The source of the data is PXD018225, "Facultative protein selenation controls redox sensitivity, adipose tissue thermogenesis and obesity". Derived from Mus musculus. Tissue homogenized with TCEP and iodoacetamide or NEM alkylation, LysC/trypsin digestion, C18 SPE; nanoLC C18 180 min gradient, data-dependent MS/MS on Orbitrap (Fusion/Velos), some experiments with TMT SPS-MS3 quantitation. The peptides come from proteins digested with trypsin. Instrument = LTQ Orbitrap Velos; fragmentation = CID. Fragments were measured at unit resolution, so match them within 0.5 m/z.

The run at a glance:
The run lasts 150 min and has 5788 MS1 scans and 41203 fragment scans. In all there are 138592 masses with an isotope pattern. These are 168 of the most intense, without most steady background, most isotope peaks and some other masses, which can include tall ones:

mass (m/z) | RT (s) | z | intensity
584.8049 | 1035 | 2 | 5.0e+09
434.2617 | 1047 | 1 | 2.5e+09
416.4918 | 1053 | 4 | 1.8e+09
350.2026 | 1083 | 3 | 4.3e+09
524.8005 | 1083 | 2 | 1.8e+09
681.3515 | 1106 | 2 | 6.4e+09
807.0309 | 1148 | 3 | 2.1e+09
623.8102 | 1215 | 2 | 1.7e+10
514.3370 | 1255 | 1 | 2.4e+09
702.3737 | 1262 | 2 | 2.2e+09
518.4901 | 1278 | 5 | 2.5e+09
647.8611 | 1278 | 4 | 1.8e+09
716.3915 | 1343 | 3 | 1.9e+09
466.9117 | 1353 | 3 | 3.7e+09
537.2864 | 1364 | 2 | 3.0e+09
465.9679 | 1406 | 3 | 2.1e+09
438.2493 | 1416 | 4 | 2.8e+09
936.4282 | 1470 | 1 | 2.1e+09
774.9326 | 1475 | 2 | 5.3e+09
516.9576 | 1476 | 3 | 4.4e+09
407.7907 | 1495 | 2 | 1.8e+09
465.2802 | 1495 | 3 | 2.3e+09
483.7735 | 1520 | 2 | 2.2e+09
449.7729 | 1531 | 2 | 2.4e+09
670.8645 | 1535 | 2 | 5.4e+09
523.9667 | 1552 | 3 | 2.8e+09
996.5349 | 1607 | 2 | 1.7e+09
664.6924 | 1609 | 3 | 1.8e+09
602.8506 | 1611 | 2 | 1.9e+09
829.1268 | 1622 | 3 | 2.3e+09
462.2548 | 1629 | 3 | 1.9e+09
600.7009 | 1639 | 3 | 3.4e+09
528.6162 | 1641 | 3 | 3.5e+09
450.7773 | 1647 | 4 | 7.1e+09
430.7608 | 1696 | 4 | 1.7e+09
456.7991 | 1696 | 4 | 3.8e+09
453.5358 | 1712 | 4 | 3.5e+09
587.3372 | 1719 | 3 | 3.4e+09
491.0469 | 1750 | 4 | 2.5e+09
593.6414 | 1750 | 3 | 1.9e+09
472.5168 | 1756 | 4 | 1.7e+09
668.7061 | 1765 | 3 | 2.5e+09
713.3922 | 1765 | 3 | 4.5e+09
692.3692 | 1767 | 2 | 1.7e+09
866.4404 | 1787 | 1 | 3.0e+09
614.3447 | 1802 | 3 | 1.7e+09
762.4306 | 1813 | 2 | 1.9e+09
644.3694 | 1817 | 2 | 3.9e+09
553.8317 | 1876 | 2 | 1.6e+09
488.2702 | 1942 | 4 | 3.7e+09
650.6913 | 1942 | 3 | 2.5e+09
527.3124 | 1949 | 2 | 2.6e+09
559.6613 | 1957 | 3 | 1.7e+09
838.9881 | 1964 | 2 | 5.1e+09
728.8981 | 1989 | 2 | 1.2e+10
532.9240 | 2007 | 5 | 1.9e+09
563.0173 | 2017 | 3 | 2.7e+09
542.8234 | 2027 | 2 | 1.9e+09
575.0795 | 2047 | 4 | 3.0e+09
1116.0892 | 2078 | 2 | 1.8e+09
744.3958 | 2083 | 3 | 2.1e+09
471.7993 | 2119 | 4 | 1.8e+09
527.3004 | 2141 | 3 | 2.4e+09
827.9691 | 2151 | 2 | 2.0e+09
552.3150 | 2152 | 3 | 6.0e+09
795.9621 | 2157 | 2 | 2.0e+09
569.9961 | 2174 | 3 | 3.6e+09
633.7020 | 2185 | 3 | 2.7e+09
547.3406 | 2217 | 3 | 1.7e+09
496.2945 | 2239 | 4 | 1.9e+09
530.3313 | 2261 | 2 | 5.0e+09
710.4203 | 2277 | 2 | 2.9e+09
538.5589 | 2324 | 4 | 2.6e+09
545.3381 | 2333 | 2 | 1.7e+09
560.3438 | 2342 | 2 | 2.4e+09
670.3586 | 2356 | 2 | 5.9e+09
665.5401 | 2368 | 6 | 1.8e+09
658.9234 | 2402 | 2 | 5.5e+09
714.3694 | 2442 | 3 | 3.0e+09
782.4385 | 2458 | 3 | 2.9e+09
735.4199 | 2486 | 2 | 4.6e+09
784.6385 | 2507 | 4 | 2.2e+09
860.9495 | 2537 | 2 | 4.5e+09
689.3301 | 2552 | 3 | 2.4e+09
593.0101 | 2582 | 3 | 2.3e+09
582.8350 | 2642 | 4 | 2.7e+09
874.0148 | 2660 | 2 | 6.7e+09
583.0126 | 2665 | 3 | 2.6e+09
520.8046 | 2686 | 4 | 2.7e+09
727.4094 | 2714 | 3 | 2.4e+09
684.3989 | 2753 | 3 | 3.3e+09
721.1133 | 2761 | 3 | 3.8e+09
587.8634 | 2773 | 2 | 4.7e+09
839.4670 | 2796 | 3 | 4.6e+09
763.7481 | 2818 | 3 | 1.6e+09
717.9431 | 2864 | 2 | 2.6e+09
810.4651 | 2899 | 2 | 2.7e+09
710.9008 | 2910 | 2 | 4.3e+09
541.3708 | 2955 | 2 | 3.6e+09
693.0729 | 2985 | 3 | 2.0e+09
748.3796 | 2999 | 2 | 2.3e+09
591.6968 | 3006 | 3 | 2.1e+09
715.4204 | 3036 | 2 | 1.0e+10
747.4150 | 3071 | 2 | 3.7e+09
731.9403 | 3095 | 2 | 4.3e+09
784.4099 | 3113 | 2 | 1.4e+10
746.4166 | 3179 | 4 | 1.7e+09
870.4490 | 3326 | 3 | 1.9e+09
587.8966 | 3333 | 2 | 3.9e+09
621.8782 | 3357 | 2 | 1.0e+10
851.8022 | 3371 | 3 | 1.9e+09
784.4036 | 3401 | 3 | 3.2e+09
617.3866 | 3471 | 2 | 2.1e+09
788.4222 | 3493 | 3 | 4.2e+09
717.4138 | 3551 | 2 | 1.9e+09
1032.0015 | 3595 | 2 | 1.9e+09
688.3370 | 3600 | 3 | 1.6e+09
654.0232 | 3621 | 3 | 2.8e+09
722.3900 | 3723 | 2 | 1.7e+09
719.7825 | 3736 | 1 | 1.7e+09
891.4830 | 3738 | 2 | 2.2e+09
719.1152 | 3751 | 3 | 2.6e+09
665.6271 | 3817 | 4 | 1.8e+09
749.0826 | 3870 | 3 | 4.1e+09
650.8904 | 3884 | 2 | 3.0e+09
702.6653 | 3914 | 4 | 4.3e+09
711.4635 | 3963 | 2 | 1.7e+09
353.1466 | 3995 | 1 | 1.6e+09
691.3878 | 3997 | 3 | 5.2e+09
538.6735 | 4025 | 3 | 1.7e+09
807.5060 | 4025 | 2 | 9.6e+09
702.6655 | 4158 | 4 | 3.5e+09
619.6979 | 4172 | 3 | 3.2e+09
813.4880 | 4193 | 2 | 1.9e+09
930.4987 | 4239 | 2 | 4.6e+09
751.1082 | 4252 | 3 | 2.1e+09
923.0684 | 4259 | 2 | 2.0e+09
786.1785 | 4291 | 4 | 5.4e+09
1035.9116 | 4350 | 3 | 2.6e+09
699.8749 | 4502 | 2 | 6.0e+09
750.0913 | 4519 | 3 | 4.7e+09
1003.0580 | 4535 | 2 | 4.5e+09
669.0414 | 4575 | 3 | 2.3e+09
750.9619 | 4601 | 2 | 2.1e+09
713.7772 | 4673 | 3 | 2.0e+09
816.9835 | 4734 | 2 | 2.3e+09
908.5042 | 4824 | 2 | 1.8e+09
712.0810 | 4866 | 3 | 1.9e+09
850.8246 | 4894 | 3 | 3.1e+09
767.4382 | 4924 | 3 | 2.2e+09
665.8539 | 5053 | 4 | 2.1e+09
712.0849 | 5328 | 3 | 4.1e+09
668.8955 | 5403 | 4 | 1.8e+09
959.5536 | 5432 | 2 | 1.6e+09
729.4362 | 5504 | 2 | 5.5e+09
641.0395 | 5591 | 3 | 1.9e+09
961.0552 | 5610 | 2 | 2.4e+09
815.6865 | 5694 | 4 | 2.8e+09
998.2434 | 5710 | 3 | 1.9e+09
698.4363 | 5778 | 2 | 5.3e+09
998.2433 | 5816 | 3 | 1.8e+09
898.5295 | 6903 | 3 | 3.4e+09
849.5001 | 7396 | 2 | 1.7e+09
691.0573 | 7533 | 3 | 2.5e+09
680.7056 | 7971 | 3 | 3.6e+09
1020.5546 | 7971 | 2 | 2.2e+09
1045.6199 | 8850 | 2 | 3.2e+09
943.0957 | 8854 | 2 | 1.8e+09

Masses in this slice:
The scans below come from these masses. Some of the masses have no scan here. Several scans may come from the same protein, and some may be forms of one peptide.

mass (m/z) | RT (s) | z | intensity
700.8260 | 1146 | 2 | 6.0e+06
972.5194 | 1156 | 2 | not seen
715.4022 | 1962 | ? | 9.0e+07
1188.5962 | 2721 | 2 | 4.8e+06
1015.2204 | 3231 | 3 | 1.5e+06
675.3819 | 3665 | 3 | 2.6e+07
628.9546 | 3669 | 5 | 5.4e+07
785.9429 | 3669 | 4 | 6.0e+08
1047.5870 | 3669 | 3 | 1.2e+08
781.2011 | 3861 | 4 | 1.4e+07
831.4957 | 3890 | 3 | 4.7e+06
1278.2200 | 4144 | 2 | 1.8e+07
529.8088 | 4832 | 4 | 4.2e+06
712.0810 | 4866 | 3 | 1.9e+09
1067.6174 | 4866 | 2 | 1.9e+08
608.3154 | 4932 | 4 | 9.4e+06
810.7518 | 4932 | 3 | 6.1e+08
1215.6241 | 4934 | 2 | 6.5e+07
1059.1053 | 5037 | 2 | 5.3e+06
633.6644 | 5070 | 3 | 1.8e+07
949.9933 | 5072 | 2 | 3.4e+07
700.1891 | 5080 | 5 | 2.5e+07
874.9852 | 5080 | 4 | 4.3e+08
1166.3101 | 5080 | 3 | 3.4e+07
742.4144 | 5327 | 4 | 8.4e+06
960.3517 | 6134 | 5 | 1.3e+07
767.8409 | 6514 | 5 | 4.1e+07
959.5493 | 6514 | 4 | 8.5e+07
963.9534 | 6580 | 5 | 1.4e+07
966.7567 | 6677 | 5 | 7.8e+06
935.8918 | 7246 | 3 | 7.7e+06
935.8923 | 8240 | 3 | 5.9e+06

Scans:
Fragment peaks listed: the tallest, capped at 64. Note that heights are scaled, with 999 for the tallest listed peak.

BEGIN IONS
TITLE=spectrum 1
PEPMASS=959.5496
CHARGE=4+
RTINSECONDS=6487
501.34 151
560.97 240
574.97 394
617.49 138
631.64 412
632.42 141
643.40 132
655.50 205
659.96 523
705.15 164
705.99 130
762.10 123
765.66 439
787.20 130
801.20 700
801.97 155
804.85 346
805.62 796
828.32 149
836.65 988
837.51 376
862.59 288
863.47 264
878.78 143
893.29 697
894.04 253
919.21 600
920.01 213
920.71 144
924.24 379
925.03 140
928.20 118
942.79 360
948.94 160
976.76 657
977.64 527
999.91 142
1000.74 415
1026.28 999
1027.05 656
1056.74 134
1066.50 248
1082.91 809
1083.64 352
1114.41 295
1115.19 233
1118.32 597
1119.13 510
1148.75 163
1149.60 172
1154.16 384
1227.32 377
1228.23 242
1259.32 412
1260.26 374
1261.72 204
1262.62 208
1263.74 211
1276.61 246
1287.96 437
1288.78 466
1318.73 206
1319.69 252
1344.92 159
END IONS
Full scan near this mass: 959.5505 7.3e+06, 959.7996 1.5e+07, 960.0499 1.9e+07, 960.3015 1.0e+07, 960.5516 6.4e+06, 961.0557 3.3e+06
Candidates, best first:
#1 [TMT6plex]-K[TMT6plex]TPESFLGPNAALVDLDSLVSRPGPTPPGSK[TMT6plex] (prob. 99%)
Protein: Epsin-1 (Epn1, Q80VP1)
Matched peaks: b5++ (501.34), b6++ (574.97), y4+ (617.49), b7++ (631.64), y11++ (655.50), b8++ (659.96), y12++ (705.15), b10++ (765.66), b11++ (801.20), b12++ (836.65), y15++ (862.59), b13++ (893.29), y16++ (919.21), b22+++ (924.24), b14++ (942.79), y17++ (976.76), y18++ (1026.28), b16++ (1056.74), y9+ (1066.50), y19++ (1082.91), y30+++ (1083.64), b17++ (1114.41), y20++ (1118.32), b6+ or b18-H2O++ (1148.75), y23++ (1259.32), b7+ (1261.72), b20++ (1263.74), y24++ (1287.96), b8+ (1318.73)

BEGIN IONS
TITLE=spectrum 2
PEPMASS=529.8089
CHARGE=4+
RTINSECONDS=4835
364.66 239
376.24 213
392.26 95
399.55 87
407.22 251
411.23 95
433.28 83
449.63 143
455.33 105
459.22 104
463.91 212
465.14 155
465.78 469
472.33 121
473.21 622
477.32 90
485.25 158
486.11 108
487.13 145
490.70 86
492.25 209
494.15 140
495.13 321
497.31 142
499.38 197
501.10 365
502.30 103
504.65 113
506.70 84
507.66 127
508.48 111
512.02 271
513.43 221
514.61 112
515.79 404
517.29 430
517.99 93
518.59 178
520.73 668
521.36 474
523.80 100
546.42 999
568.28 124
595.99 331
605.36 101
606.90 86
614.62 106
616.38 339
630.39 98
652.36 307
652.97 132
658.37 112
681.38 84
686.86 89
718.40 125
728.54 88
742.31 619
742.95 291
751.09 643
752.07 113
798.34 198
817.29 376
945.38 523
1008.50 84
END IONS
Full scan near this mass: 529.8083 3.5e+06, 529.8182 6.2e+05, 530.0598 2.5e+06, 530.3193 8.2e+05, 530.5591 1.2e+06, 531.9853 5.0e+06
Candidates, best first:
#1 [TMT6plex]-ISSVQS[Dehydrated]IVPALEIANAHR (prob. 90%)
Protein: 60 kDa heat shock protein, mitochondrial (Hspd1, P63038)
Matched peaks: y4+ (497.31), b3-H2O+ (499.38), y14+++ (501.10), b3+ (517.29), y10++ (546.42), y5+ (568.28), y11++ (595.99), b4+ (616.38), y12++ (652.36), y6+ (681.38), y13++ (686.86), b12++ (718.40), y14++ (751.09)

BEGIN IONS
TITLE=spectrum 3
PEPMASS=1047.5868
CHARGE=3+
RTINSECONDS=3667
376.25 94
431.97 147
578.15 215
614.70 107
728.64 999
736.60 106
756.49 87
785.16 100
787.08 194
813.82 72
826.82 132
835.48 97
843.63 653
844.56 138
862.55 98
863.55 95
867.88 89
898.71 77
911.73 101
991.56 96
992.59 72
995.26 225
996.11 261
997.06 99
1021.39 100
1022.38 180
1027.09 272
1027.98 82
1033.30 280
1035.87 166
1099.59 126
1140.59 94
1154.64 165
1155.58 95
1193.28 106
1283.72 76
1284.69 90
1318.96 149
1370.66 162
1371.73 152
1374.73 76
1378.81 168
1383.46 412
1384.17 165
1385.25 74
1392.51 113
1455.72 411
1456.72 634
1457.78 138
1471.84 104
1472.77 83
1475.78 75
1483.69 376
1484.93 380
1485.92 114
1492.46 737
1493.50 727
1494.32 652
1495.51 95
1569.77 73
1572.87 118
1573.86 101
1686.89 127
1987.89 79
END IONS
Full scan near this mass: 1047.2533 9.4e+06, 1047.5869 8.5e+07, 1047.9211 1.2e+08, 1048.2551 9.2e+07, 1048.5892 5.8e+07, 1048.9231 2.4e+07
Candidates, best first:
#1 [TMT6plex]-RIQEITEQLDITTSEYEK[TMT6plex]EK[TMT6plex] (prob. 99%)
Protein: 60 kDa heat shock protein, mitochondrial (Hspd1, P63038)
Matched peaks: y1+ (376.25), y3++ (431.97), b8++ (614.70), b10++ (728.64), y8++ (736.60), b4+ (756.49), b11++ (785.16), y9++ (787.08), b12++ (835.48), y10++ (843.63), y3+ (862.55), y4+ (991.56), y4+ isotope (992.59), y13++ (1021.39), b7+ (1099.59), y5+ (1154.64), y5+ isotope (1155.58), y16++ (1193.28), y6+ (1283.72), b18++ (1318.96), y7+ (1370.66), y7+ isotope (1371.73), b19++ (1383.46), b10+ (1455.72), y8+ (1471.84), y8+ isotope (1472.77), y9+ (1572.87), y9+ isotope (1573.86)

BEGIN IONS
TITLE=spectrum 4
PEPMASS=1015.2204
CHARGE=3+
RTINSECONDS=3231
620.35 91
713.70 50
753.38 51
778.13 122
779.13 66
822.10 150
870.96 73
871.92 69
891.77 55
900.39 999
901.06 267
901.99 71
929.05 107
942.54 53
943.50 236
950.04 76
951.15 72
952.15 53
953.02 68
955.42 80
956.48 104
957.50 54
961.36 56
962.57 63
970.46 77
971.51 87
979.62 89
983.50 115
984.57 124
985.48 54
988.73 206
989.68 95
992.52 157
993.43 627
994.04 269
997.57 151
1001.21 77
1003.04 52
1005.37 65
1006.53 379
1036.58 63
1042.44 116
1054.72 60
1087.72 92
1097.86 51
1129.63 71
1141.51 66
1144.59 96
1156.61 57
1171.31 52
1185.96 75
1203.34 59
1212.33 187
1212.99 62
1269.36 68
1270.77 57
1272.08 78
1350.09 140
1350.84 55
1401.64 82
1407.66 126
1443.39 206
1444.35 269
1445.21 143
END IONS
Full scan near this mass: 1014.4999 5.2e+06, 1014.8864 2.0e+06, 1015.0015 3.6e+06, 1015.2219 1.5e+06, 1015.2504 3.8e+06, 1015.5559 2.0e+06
Candidates, best first:
#1 [TMT6plex]-AATEALGEK[TMT6plex]SPEGTTVSGYDIMK[TMT6plex] with an M+1 precursor (prob. 55%)
#2 something else (prob. 45%)
Protein: Myosin phosphatase Rho-interacting protein (Mprip, Q5SWZ5), if the peptide is right
Matched peaks: y3+ (620.35), b12++ (822.10), b14++ (901.06), y6+ (955.42), b16++ (1001.21), y7+ (1042.44), y8+ (1141.51), b20++ or y19-H2O++ (1212.33)

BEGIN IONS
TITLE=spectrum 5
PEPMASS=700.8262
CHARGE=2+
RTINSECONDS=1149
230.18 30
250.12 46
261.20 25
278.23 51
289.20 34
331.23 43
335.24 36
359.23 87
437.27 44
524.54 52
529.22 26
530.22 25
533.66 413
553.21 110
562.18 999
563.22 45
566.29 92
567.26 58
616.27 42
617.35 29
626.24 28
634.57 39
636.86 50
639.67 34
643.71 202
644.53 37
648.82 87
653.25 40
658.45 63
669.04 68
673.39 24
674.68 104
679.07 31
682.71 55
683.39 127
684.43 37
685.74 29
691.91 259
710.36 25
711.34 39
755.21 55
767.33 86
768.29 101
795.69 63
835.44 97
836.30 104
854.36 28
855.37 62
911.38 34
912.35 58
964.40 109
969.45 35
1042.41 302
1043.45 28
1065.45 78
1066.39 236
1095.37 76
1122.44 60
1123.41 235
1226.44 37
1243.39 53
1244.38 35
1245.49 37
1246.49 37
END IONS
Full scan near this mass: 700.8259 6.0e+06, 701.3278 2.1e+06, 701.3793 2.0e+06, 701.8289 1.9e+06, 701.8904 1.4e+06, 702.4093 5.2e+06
Candidates, best first:
#1 [TMT6plex]-EPYSEEMMR (prob. 98%)
Protein: Tight junction protein 1 (Tjp1, P39447)
Matched peaks: y2-NH3+ (289.20), a1+ (331.23), b1+ (359.23), y3+ (437.27), y4+ (566.29), precursor-H2O++ (691.91), b5+ (835.44), b6+ (964.40), y8+ (1042.41), y8+ isotope (1043.45), b7+ (1095.37), b8+ (1226.44)

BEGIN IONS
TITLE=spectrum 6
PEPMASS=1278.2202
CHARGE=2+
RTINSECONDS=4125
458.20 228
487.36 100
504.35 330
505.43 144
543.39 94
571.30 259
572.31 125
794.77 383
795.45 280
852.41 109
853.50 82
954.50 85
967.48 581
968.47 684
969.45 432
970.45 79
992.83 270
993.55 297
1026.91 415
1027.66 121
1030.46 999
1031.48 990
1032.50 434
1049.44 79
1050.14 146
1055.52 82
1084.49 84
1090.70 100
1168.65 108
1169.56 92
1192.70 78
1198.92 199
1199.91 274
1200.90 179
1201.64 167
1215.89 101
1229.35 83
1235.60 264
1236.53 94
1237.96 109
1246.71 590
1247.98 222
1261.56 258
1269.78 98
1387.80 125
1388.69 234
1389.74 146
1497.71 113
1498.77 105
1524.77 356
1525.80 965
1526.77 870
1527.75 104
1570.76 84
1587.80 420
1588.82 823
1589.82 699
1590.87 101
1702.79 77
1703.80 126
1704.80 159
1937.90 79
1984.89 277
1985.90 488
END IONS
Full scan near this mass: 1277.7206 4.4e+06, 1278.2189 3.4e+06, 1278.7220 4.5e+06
Candidates, best first:
#1 [TMT6plex]-C[Nethylmaleimide]IPALDSLK[TMT6plex]PANEDQK[TMT6plex] with an M+1 precursor (prob. 98%)
Protein: 60 kDa heat shock protein, mitochondrial (Hspd1, P63038)
Matched peaks: b1+ (458.20), y2+ (504.35), y2+ isotope (505.43), a2+ (543.39), b2+ (571.30), b2+ isotope (572.31), y10++ (794.77), b5+ (852.41), b6+ (967.48), b13++ (968.47), y14++ (992.83), y7+ (1030.46), y15++ (1049.44), y8+ (1387.80), b9+ (1524.77), y10-NH3+ (1570.76), y10+ (1587.80), y11+ (1702.79)

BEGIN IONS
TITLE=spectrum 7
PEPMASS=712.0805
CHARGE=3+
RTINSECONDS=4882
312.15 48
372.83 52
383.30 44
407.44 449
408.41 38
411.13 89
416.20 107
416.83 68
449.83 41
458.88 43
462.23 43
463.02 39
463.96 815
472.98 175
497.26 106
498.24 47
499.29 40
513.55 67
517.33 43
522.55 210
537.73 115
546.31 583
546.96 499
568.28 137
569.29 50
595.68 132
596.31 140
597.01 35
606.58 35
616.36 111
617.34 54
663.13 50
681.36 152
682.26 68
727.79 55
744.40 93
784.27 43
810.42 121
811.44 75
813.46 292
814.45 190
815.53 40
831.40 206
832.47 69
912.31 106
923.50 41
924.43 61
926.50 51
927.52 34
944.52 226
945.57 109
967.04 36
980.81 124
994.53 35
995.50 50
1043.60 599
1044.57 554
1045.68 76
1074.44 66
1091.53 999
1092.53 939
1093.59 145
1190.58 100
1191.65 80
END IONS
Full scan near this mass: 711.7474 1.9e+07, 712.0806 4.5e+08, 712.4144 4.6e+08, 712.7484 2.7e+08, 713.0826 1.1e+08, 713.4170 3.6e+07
Compared with scan 2, this peptide measures about 18.01 Da heavier. Shared peaks include that scan's b3+, b4+, y4+, y5+, y6+, y10++ and y11++.
Candidates, best first:
#1 [TMT6plex]-ISSVQSIVPALEIANAHR (prob. 99%)
Protein: 60 kDa heat shock protein, mitochondrial (Hspd1, P63038)
Matched peaks: y2+ (312.15), y3+ (383.30), b6++ (416.20), y8++ (462.23), b7++ (472.98), y4+ (497.26), y4+ isotope (498.24), b3+ (517.33), y10-NH3++ or y10-H2O++ (537.73), y10++ (546.31), y5+ (568.28), y5+ isotope (569.29), y11++ (596.31), b10++ (606.58), b4+ (616.36), b4+ isotope (617.34), b11++ (663.13), y6+ (681.36), y6+ isotope (682.26), b5+ (744.40), y7+ (810.42), y7+ isotope (811.44), b6-H2O+ (813.46), b6+ (831.40), b6+ isotope (832.47), b16++ (912.31), y8+ (923.50), b7-H2O+ (926.50), b7+ (944.52), b7+ isotope (945.57), b17++ (980.81), y9+ (994.53), b8+ (1043.60), y10+ (1091.53), y11+ (1190.58), y11+ isotope (1191.65)

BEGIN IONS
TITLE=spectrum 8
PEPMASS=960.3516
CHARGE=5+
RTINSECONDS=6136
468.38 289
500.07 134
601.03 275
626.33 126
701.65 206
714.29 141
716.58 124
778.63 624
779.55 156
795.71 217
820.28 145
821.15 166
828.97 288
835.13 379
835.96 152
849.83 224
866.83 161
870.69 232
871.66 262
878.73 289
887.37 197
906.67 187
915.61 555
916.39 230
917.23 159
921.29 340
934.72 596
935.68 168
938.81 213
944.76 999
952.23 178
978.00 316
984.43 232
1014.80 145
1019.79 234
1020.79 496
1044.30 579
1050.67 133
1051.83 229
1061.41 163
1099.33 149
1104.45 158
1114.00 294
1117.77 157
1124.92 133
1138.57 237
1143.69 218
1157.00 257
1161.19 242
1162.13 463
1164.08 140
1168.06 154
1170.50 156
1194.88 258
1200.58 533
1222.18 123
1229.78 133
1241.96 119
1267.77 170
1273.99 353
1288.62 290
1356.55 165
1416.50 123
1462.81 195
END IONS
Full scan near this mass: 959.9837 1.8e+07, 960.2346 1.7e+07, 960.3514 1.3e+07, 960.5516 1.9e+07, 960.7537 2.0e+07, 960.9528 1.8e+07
Candidates, best first: no reliable match

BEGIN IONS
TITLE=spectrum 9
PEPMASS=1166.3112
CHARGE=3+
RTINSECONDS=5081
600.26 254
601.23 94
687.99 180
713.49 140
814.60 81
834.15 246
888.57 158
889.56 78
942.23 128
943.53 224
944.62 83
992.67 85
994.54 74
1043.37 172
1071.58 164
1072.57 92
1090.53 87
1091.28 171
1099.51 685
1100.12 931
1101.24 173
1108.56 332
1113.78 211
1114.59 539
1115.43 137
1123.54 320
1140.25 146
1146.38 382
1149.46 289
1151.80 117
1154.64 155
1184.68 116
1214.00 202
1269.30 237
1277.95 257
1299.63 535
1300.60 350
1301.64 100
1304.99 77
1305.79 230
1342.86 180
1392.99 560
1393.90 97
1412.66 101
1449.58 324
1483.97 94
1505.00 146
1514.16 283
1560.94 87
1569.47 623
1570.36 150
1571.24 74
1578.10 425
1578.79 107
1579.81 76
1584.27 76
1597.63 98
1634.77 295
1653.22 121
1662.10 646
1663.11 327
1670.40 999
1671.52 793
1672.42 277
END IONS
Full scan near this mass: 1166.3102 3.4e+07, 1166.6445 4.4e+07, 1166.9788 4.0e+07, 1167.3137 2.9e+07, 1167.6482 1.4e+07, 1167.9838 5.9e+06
Candidates, best first:
#1 [TMT6plex]-IQEITEQLDITTSEYEK[TMT6plex]EK[TMT6plex]LNER (prob. 99%)
Protein: 60 kDa heat shock protein, mitochondrial (Hspd1, P63038)
Matched peaks: b3+ (600.26), b3+ isotope (601.23), y7++ (687.99), b4+ (713.49), b5+ (814.60), y9++ (834.15), y5+ (888.57), y5+ isotope (889.56), y11++ (942.23), b6+ (943.53), b6+ isotope (944.62), y12++ (992.67), y13++ (1043.37), b7+ (1071.58), b7+ isotope (1072.57), y14++ (1099.51), b22+++ (1108.56), b8+ (1184.68), y16++ (1214.00), y17++ (1277.95), b9+ (1299.63), b9+ isotope (1300.60), b18++ (1304.99), y19++ (1392.99), b10+ (1412.66), y20++ (1449.58), b19++ (1483.97), y21++ (1514.16), y22++ (1578.10), b21++ (1597.63), b22++ (1662.10)

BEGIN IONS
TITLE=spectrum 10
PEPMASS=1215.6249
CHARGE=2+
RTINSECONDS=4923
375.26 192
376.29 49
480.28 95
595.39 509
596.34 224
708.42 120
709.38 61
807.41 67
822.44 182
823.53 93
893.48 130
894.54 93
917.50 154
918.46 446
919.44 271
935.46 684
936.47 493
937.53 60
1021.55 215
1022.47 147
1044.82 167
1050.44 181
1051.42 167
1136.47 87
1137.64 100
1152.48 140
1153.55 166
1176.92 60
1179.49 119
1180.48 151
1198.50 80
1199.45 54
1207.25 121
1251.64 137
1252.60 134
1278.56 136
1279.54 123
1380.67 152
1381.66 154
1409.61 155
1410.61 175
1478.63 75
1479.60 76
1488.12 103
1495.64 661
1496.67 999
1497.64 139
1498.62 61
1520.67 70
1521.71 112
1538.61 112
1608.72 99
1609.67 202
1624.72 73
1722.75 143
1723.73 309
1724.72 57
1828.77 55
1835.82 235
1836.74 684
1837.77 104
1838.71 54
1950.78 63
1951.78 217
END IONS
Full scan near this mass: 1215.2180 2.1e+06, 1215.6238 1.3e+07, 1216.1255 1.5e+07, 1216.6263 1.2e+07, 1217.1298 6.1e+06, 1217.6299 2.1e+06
Candidates, best first:
#1 [TMT6plex]-LHDINAQMVEDQGFLDSLR (prob. 99%)
Protein: AP-2 complex subunit beta (Ap2b1, Q9DBG3)
Matched peaks: y3+ (375.26), y3+ isotope (376.29), b2+ (480.28), b3+ (595.39), b3+ isotope (596.34), b4+ (708.42), b4+ isotope (709.38), y7+ (807.41), b5+ (822.44), b5+ isotope (823.53), b6+ (893.48), b6+ isotope (894.54), y8-H2O+ (917.50), y16++ or y8-NH3+ (918.46), y8+ (935.46), y8+ isotope (936.47), b7+ (1021.55), b7+ isotope (1022.47), y9+ (1050.44), b8+ (1152.48), y10+ (1179.49), b9+ (1251.64), b9+ isotope (1252.60), y11+ (1278.56), y11+ isotope (1279.54), b10+ (1380.67), b10+ isotope (1381.66), y12+ (1409.61), b11-NH3+ (1478.63), b11-NH3+ isotope (1479.60), b11+ (1495.64), y13-NH3+ (1520.67), y14+ (1608.72), y15+ (1722.75), y16+ (1835.82), y17+ (1950.78)

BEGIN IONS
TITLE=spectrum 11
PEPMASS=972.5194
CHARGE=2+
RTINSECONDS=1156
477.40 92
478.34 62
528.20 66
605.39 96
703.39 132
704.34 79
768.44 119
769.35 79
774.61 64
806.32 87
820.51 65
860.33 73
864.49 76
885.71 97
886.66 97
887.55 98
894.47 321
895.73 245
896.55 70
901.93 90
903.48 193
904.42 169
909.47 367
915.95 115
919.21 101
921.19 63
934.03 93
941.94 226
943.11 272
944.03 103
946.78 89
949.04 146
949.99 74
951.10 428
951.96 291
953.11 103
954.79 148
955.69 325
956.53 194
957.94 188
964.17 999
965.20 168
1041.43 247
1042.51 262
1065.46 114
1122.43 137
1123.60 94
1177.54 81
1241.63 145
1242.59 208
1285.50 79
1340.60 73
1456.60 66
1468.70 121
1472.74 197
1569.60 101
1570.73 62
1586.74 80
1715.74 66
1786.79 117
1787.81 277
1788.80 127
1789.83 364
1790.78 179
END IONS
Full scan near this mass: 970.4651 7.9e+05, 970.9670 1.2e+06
Candidates, best first:
#1 [TMT6plex]-SRTEAESWYQTK[TMT6plex] (prob. 99%)
Protein: Keratin, type II cytoskeletal 5 (KRT5, P13647, Homo sapiens) (or a close relative), a common contaminant
Matched peaks: y2+ (477.40), y3+ (605.39), b4+ (703.39), b4+ isotope (704.34), y4+ (768.44), b5+ (774.61), b6+ (903.48), y6+ (1041.43), y8+ (1241.63)

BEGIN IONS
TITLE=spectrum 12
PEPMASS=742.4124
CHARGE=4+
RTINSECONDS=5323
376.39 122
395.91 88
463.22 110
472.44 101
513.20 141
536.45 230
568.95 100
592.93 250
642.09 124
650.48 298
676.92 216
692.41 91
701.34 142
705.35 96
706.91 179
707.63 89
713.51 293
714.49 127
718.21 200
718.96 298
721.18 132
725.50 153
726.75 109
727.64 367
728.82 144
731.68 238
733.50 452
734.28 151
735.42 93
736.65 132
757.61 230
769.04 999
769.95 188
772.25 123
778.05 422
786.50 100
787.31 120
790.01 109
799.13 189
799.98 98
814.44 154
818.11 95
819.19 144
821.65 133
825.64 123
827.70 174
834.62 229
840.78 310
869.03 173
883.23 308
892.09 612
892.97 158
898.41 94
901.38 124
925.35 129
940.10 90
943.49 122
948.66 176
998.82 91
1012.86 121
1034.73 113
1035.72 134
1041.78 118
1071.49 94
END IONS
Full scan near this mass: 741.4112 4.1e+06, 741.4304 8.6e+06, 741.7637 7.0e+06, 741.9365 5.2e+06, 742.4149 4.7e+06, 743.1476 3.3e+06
Candidates, best first: not identified

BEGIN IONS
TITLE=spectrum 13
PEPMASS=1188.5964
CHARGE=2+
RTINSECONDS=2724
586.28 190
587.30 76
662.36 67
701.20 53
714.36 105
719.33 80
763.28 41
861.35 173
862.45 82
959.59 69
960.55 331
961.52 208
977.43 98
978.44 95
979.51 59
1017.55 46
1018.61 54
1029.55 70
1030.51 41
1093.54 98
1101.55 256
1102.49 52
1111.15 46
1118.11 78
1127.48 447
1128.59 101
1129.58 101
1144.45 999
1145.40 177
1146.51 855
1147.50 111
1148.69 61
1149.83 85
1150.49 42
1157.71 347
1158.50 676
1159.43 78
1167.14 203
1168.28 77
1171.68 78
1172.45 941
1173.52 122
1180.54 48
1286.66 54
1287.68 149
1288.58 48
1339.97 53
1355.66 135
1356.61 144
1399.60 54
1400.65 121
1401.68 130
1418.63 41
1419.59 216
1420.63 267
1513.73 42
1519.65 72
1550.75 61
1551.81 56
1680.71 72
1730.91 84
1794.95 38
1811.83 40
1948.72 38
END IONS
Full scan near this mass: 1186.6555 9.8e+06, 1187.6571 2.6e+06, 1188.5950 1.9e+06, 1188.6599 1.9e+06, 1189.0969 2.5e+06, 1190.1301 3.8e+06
Candidates, best first:
#1 [TMT6plex]-AEHMETNMLILTTPSSDTR (prob. 90%)
Protein: Myosin phosphatase Rho-interacting protein (Mprip, Q5SWZ5)
Matched peaks: y6+ (662.36), y7+ (763.28), y9-H2O+ (959.59), y9-NH3+ (960.55), y9-NH3+ isotope (961.52), y9+ (977.43), y18-H2O++ (1029.55), b18++ (1101.55), b9+ (1286.66), b10+ (1399.60), b14-NH3+ (1794.95), b14+ (1811.83)

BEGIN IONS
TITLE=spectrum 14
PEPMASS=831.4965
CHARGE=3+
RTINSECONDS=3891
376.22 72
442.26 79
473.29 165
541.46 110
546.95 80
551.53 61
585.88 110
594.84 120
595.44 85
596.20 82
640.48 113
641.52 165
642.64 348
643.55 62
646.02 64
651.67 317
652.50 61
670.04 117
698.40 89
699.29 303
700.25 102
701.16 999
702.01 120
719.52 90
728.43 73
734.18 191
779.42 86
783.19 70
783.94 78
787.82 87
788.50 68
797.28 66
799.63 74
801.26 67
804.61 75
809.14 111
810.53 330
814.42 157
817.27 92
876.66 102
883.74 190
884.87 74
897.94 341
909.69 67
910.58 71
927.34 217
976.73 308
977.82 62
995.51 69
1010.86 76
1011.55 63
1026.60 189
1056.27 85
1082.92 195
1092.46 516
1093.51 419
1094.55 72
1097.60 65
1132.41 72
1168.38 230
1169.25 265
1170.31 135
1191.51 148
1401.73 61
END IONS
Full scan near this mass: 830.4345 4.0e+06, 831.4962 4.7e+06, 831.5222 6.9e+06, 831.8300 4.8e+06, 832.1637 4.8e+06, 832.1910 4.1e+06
Candidates, best first:
#1 [TMT6plex]-K[TMT6plex]ISSVQSIVPALEIAN[Deamidated]AHR (prob. 30%)
#2 something else (prob. 70%)
Protein: 60 kDa heat shock protein, mitochondrial (Hspd1, P63038), if the peptide is right
Matched peaks: y10++ (546.95), b6++ (551.53), b7++ (594.84), b8++ (651.67), b9++ (701.16), y9+ (995.51), y10+ (1092.46), y10+ isotope (1093.51), y11+ (1191.51)

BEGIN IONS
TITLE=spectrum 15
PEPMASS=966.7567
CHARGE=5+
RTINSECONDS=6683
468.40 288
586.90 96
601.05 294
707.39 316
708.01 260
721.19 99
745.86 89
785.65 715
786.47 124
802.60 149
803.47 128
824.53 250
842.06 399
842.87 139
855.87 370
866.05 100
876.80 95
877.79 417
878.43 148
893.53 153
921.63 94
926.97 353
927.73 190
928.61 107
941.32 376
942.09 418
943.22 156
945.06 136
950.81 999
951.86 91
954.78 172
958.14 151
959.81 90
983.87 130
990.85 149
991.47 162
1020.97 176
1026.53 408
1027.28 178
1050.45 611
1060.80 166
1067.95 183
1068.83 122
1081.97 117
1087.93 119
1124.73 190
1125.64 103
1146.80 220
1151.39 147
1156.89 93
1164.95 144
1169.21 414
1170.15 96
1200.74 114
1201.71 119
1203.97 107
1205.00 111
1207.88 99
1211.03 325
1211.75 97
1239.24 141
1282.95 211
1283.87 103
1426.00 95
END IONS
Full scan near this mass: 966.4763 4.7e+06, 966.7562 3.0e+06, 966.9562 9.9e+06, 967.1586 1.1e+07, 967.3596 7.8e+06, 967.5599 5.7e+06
Candidates, best first:
#1 [TMT6plex]-QSK[TMT6plex]PVTTPE[Methyl]EIAQVATISANGDK[TMT6plex]DIGNIISDAMK[TMT6plex]K[TMT6plex] (prob. 50%)
#2 [TMT6plex]-QSK[TMT6plex]PVTTPEE[Methyl]IAQVATISANGDK[TMT6plex]DIGNIISDAMK[TMT6plex]K[TMT6plex] (prob. 35%)
#3 something else (prob. 15%)
The peaks do not settle the modification site.
Protein: 60 kDa heat shock protein, mitochondrial (Hspd1, P63038)
Matched peaks for the first candidate: y4++ (468.40), b7++ (601.05), b9++ (721.19), b10++ (785.65), b3+ (802.60), y11++ (824.53), b11++ (842.06), y18+++ (855.87), b12++ (877.79), y20+++ (926.97), y21+++ (950.81), y22+++ (983.87), y23+++ or b15++ (1026.53), y5+ (1050.45), y13++ (1060.80), y25+++ (1087.93), y15++ (1146.80), b7+ (1200.74), y16++ or b19-H2O++ (1203.97), y28+++ (1211.03), y17++ (1239.24), y18++ (1282.95)

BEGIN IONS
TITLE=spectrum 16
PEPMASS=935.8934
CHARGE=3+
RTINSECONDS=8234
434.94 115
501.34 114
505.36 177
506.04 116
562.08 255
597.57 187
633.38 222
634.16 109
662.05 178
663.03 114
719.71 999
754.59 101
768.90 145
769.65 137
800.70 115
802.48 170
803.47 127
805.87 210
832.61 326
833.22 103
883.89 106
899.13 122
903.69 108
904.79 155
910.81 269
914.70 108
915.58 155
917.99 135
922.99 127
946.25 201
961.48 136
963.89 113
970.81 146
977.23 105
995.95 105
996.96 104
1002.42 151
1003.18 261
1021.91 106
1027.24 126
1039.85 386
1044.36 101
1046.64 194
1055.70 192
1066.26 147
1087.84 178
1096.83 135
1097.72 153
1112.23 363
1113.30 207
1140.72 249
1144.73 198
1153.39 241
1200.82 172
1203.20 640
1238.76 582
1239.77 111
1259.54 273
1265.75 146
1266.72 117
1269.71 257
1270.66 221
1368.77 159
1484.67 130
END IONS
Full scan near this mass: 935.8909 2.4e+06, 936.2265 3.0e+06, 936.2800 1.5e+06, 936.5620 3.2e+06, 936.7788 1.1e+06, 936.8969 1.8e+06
Candidates, best first:
#1 [TMT6plex]-K[TMT6plex]PLVIIAEDVDGE[Dehydrated]ALSTLVLNR (prob. 55%)
#2 [TMT6plex]-K[TMT6plex]PLVIIAEDVD[Dehydrated]GEALSTLVLNR (prob. 35%)
The peaks do not settle the modification site.
Protein: 60 kDa heat shock protein, mitochondrial (Hspd1, P63038)
Matched peaks for the first candidate: y4+ (501.34), b5++ (505.36), b6++ (562.08), b7++ (597.57), b8++ (662.05), b9++ (719.71), b10++ (768.90), y7+ (802.48), y17++ (899.13), b13++ (910.81), y8+ (915.58), b14++ (946.25), b17-H2O++ (1087.84), b17++ (1096.83), y10+ (1097.72), b18++ (1153.39), b19++ (1203.20), b20++ (1259.54), y12+ (1269.71), y12+ isotope (1270.66), y13+ (1368.77)

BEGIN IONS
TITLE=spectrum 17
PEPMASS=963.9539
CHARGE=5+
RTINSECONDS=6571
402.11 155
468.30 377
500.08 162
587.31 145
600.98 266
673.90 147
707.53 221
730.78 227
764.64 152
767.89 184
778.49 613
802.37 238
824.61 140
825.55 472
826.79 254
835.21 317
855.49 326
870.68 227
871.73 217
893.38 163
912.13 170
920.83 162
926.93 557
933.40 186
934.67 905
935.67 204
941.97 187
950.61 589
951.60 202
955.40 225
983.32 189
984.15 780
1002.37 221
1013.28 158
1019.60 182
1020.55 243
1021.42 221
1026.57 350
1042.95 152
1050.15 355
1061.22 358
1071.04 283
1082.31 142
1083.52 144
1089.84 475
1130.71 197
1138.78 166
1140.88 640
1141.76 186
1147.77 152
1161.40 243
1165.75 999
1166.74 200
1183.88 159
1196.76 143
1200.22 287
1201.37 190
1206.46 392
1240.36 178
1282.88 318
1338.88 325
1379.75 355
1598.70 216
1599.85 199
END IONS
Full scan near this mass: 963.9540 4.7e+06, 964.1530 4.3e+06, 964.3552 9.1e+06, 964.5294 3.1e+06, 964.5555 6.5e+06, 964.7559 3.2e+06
Candidates, best first:
#1 [TMT6plex]-QSK[TMT6plex]PVTTPEEIAQVATISANGDK[TMT6plex]DIGNIISDAMK[TMT6plex]K[TMT6plex] (prob. 99%)
Protein: 60 kDa heat shock protein, mitochondrial (Hspd1, P63038)
Matched peaks: b3++ (402.11), y4++ (468.30), b5++ (500.08), b7++ (600.98), y10++ (767.89), b10++ (778.49), b3+ (802.37), y11++ (824.61), b11++ (835.21), y18+++ (855.49), b12++ (870.68), y19+++ (893.38), y20+++ (926.93), b13++ (934.67), y21+++ (950.61), b14++ (984.15), b15++ (1019.60), y23+++ (1026.57), y24+++ (1050.15), y26+++ (1130.71), b18-H2O++ (1161.40), b19-H2O++ (1196.76), y18++ (1282.88)

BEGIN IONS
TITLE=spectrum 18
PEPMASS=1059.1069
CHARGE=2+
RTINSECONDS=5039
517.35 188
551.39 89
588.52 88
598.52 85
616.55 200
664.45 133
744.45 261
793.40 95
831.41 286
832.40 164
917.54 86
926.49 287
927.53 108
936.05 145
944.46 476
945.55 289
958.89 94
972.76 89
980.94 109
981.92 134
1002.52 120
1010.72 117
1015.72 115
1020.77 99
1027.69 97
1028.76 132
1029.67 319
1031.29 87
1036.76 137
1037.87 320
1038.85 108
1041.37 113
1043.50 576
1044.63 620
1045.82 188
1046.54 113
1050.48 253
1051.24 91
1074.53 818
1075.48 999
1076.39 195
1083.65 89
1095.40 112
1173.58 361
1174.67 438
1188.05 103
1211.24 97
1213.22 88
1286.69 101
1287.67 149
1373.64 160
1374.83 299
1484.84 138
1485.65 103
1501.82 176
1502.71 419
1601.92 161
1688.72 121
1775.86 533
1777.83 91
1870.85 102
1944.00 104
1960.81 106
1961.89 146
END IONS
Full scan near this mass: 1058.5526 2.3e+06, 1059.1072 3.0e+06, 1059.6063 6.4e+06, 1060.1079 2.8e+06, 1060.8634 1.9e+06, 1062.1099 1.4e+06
Compared with scan 7, the neutral mass is about 17.02 Da lighter. Shared peaks include that scan's b3+, b4+, b5+, b6+, b7+ and b8+. Shifted by that mass: that scan's y5+ to 551.39, y6+ to 664.45, y7+ to 793.40, y10+ to 1074.53, y11+ to 1173.58.
Candidates, best first:
#1 [TMT6plex]-ISSVQSIVPALEIAN[Ammonia-loss]AHR (prob. 65%)
#2 something else (prob. 35%)
Protein: 60 kDa heat shock protein, mitochondrial (Hspd1, P63038), if the peptide is right
Matched peaks: b3+ (517.35), y5+ (551.39), b4-H2O+ (598.52), b4+ (616.55), y6+ (664.45), b5+ (744.45), y7+ (793.40), b6+ (831.41), b6+ isotope (832.40), b7-H2O+ (926.49), b7+ (944.46), b7+ isotope (945.55), a8+ (1015.72), b8+ (1043.50), y10+ (1074.53), y11+ (1173.58), y12+ (1286.69), y13+ (1373.64), y14-NH3+ (1484.84), y14-NH3+ isotope (1485.65), y14+ (1501.82)

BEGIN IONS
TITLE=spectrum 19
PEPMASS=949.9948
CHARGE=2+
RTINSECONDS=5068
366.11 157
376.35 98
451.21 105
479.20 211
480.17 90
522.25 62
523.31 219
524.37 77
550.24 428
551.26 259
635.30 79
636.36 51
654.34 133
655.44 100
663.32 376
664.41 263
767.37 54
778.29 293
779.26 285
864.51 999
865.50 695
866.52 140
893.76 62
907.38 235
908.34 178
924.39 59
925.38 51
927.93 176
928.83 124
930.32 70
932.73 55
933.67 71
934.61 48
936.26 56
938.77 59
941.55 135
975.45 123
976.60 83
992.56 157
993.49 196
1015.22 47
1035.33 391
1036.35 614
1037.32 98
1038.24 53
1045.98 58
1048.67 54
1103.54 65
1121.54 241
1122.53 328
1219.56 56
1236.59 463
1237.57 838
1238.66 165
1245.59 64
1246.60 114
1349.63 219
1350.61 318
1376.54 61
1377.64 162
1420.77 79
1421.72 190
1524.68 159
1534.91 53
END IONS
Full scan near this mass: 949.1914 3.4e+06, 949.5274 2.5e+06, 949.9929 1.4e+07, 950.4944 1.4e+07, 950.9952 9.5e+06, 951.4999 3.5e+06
Candidates, best first:
#1 C[Nethylmaleimide]HLAIDEQPLMFK[TMT6plex] (prob. 99%)
Protein: LIM and senescent cell antigen-like-containing domain protein 2 (Lims2, Q91XD2)
Matched peaks: b2+ (366.11), y1+ (376.35), a3+ (451.21), b3+ (479.20), b3+ isotope (480.17), a4+ (522.25), y2+ (523.31), y2+ isotope (524.37), b4+ (550.24), a5+ (635.30), y3+ (654.34), b5+ (663.32), b6+ (778.29), y5+ (864.51), y5+ isotope (865.50), b7+ (907.38), y6-NH3+ (975.45), y6-NH3+ isotope (976.60), y6+ (992.56), b8+ (1035.33), y7-H2O+ (1103.54), y7+ (1121.54), y8-NH3+ (1219.56), y8+ (1236.59), b10+ (1245.59), y9+ (1349.63), b11+ (1376.54), y10+ (1420.77)

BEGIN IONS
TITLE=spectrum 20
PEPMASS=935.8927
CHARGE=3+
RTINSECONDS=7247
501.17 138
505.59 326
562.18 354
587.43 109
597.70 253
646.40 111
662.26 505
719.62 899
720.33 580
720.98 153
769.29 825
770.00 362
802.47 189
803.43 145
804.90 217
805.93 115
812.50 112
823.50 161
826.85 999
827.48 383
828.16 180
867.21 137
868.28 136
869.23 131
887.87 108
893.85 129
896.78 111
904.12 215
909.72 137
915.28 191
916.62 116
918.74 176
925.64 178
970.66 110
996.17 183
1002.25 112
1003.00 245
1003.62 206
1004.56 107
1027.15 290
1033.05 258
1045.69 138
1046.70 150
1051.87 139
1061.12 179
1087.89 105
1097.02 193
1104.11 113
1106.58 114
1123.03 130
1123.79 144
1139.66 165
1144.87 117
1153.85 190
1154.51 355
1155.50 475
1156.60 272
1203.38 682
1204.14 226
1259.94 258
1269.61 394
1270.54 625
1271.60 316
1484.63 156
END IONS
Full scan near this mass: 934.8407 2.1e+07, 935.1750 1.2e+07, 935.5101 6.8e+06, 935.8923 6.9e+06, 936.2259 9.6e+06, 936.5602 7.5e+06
Candidates, best first:
#1 [TMT6plex]-K[TMT6plex]PLVIIAEDVDGE[Dehydrated]ALSTLVLNR (prob. 80%)
#2 something else (prob. 20%)
Protein: 60 kDa heat shock protein, mitochondrial (Hspd1, P63038), if the peptide is right
Matched peaks: y4+ (501.17), b5++ (505.59), b6++ (562.18), b1+ (587.43), b7++ (597.70), b8++ (662.26), b9++ (719.62), y7+ (802.47), b11++ (826.85), b4+ (896.78), b15++ (1003.00), b17++ (1097.02), y11+ (1154.51), y12+ (1269.61)

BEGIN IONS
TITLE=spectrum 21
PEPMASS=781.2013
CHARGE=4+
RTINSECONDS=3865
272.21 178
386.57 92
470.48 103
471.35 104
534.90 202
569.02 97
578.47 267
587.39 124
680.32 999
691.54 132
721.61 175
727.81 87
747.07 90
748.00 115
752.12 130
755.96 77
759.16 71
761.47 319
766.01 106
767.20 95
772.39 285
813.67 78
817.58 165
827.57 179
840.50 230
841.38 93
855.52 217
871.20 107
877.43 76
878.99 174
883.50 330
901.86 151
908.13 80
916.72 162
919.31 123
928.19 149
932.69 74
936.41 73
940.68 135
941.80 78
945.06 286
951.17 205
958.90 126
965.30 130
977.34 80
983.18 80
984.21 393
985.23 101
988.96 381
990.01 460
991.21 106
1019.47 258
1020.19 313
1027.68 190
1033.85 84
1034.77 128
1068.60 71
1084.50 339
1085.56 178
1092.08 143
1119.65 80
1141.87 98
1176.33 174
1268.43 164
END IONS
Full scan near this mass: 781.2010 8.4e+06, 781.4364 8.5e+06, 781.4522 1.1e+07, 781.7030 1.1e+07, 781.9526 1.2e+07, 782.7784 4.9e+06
Candidates, best first:
#1 [TMT6plex]-K[TMT6plex]PSPAESPELWK[TMT6plex]PFPAIASEPR (prob. 99%)
Protein: Chromosome alignment-maintaining phosphoprotein 1 (Champ1, Q8K327)
Matched peaks: y2+ (272.21), b3++ (386.57), b5++ (470.48), y4-NH3+ (471.35), b6++ (534.90), b7++ (578.47), b1+ (587.39), b12+++ (680.32), b9++ (691.54), y11++ (721.61), b10++ (748.00), b14+++ (761.47), y20+++ (813.67), y8+ (840.50), y8+ isotope (841.38), b17+++ (855.52), y13++ (871.20), b19+++ (908.13), b20+++ (951.17), y15++ (984.21), y16++ (1027.68), b6+ (1068.60), y10+ (1084.50), y10+ isotope (1085.56), y17++ (1092.08), b14++ (1141.87), y19++ (1176.33), y21++ (1268.43)

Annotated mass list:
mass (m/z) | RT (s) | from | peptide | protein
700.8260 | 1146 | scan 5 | [TMT6plex]-EPYSEEMMR | Tjp1
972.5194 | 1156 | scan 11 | [TMT6plex]-SRTEAESWYQTK[TMT6plex] | KRT5 of Homo sapiens (or a close relative), a contaminant
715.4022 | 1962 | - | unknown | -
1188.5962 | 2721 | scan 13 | [TMT6plex]-AEHMETNMLILTTPSSDTR | Mprip
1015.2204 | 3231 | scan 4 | [TMT6plex]-AATEALGEK[TMT6plex]SPEGTTVSGYDIMK[TMT6plex] with an M+1 precursor (uncertain) | Mprip, if the peptide is right
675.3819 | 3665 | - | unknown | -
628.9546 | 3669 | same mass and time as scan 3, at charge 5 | [TMT6plex]-RIQEITEQLDITTSEYEK[TMT6plex]EK[TMT6plex] | Hspd1
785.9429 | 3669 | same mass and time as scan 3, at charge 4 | [TMT6plex]-RIQEITEQLDITTSEYEK[TMT6plex]EK[TMT6plex] | Hspd1
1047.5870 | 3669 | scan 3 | [TMT6plex]-RIQEITEQLDITTSEYEK[TMT6plex]EK[TMT6plex] | Hspd1
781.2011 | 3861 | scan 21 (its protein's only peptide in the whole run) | [TMT6plex]-K[TMT6plex]PSPAESPELWK[TMT6plex]PFPAIASEPR | Champ1 (rests on one peptide)
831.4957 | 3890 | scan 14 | [TMT6plex]-K[TMT6plex]ISSVQSIVPALEIAN[Deamidated]AHR (only a guess) | Hspd1, if the peptide is right
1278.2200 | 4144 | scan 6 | [TMT6plex]-C[Nethylmaleimide]IPALDSLK[TMT6plex]PANEDQK[TMT6plex] with an M+1 precursor | Hspd1
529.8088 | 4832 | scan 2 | [TMT6plex]-ISSVQS[Dehydrated]IVPALEIANAHR | Hspd1
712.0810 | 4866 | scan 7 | [TMT6plex]-ISSVQSIVPALEIANAHR | Hspd1
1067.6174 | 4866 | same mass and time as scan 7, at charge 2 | [TMT6plex]-ISSVQSIVPALEIANAHR | Hspd1
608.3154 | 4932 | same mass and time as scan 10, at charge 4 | [TMT6plex]-LHDINAQMVEDQGFLDSLR | Ap2b1
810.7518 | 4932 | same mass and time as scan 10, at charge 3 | [TMT6plex]-LHDINAQMVEDQGFLDSLR | Ap2b1
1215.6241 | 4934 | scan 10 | [TMT6plex]-LHDINAQMVEDQGFLDSLR | Ap2b1
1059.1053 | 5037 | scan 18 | [TMT6plex]-ISSVQSIVPALEIAN[Ammonia-loss]AHR (uncertain) | Hspd1, if the peptide is right
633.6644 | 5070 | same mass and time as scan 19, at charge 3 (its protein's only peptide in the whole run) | C[Nethylmaleimide]HLAIDEQPLMFK[TMT6plex] | Lims2 (rests on one peptide)
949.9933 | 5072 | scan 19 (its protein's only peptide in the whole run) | C[Nethylmaleimide]HLAIDEQPLMFK[TMT6plex] | Lims2 (rests on one peptide)
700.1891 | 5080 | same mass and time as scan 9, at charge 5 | [TMT6plex]-IQEITEQLDITTSEYEK[TMT6plex]EK[TMT6plex]LNER | Hspd1
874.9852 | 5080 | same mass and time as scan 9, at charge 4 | [TMT6plex]-IQEITEQLDITTSEYEK[TMT6plex]EK[TMT6plex]LNER | Hspd1
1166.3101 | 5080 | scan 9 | [TMT6plex]-IQEITEQLDITTSEYEK[TMT6plex]EK[TMT6plex]LNER | Hspd1
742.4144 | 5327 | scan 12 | unknown | -
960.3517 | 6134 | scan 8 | unknown | -
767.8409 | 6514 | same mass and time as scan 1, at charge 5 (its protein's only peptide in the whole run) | [TMT6plex]-K[TMT6plex]TPESFLGPNAALVDLDSLVSRPGPTPPGSK[TMT6plex] | Epn1 (rests on one peptide)
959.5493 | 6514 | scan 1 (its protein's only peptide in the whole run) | [TMT6plex]-K[TMT6plex]TPESFLGPNAALVDLDSLVSRPGPTPPGSK[TMT6plex] | Epn1 (rests on one peptide)
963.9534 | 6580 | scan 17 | [TMT6plex]-QSK[TMT6plex]PVTTPEEIAQVATISANGDK[TMT6plex]DIGNIISDAMK[TMT6plex]K[TMT6plex] | Hspd1
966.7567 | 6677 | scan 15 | [TMT6plex]-QSK[TMT6plex]PVTTPE[Methyl]EIAQVATISANGDK[TMT6plex]DIGNIISDAMK[TMT6plex]K[TMT6plex] (site uncertain) | Hspd1
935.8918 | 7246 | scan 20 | [TMT6plex]-K[TMT6plex]PLVIIAEDVDGE[Dehydrated]ALSTLVLNR (uncertain) | Hspd1, if the peptide is right
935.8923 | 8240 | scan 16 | [TMT6plex]-K[TMT6plex]PLVIIAEDVDGE[Dehydrated]ALSTLVLNR (site uncertain) | Hspd1

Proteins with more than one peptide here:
- Scans 2, 3, 6, 7, 9, 15, 16 and 17: 6 peptides of 60 kDa heat shock protein, mitochondrial (Hspd1, P63038). These scans cover residues 158-192, 251-290, 370-393 and 447-462 of its 573 residues. Scans 14, 18 and 20 may belong here too.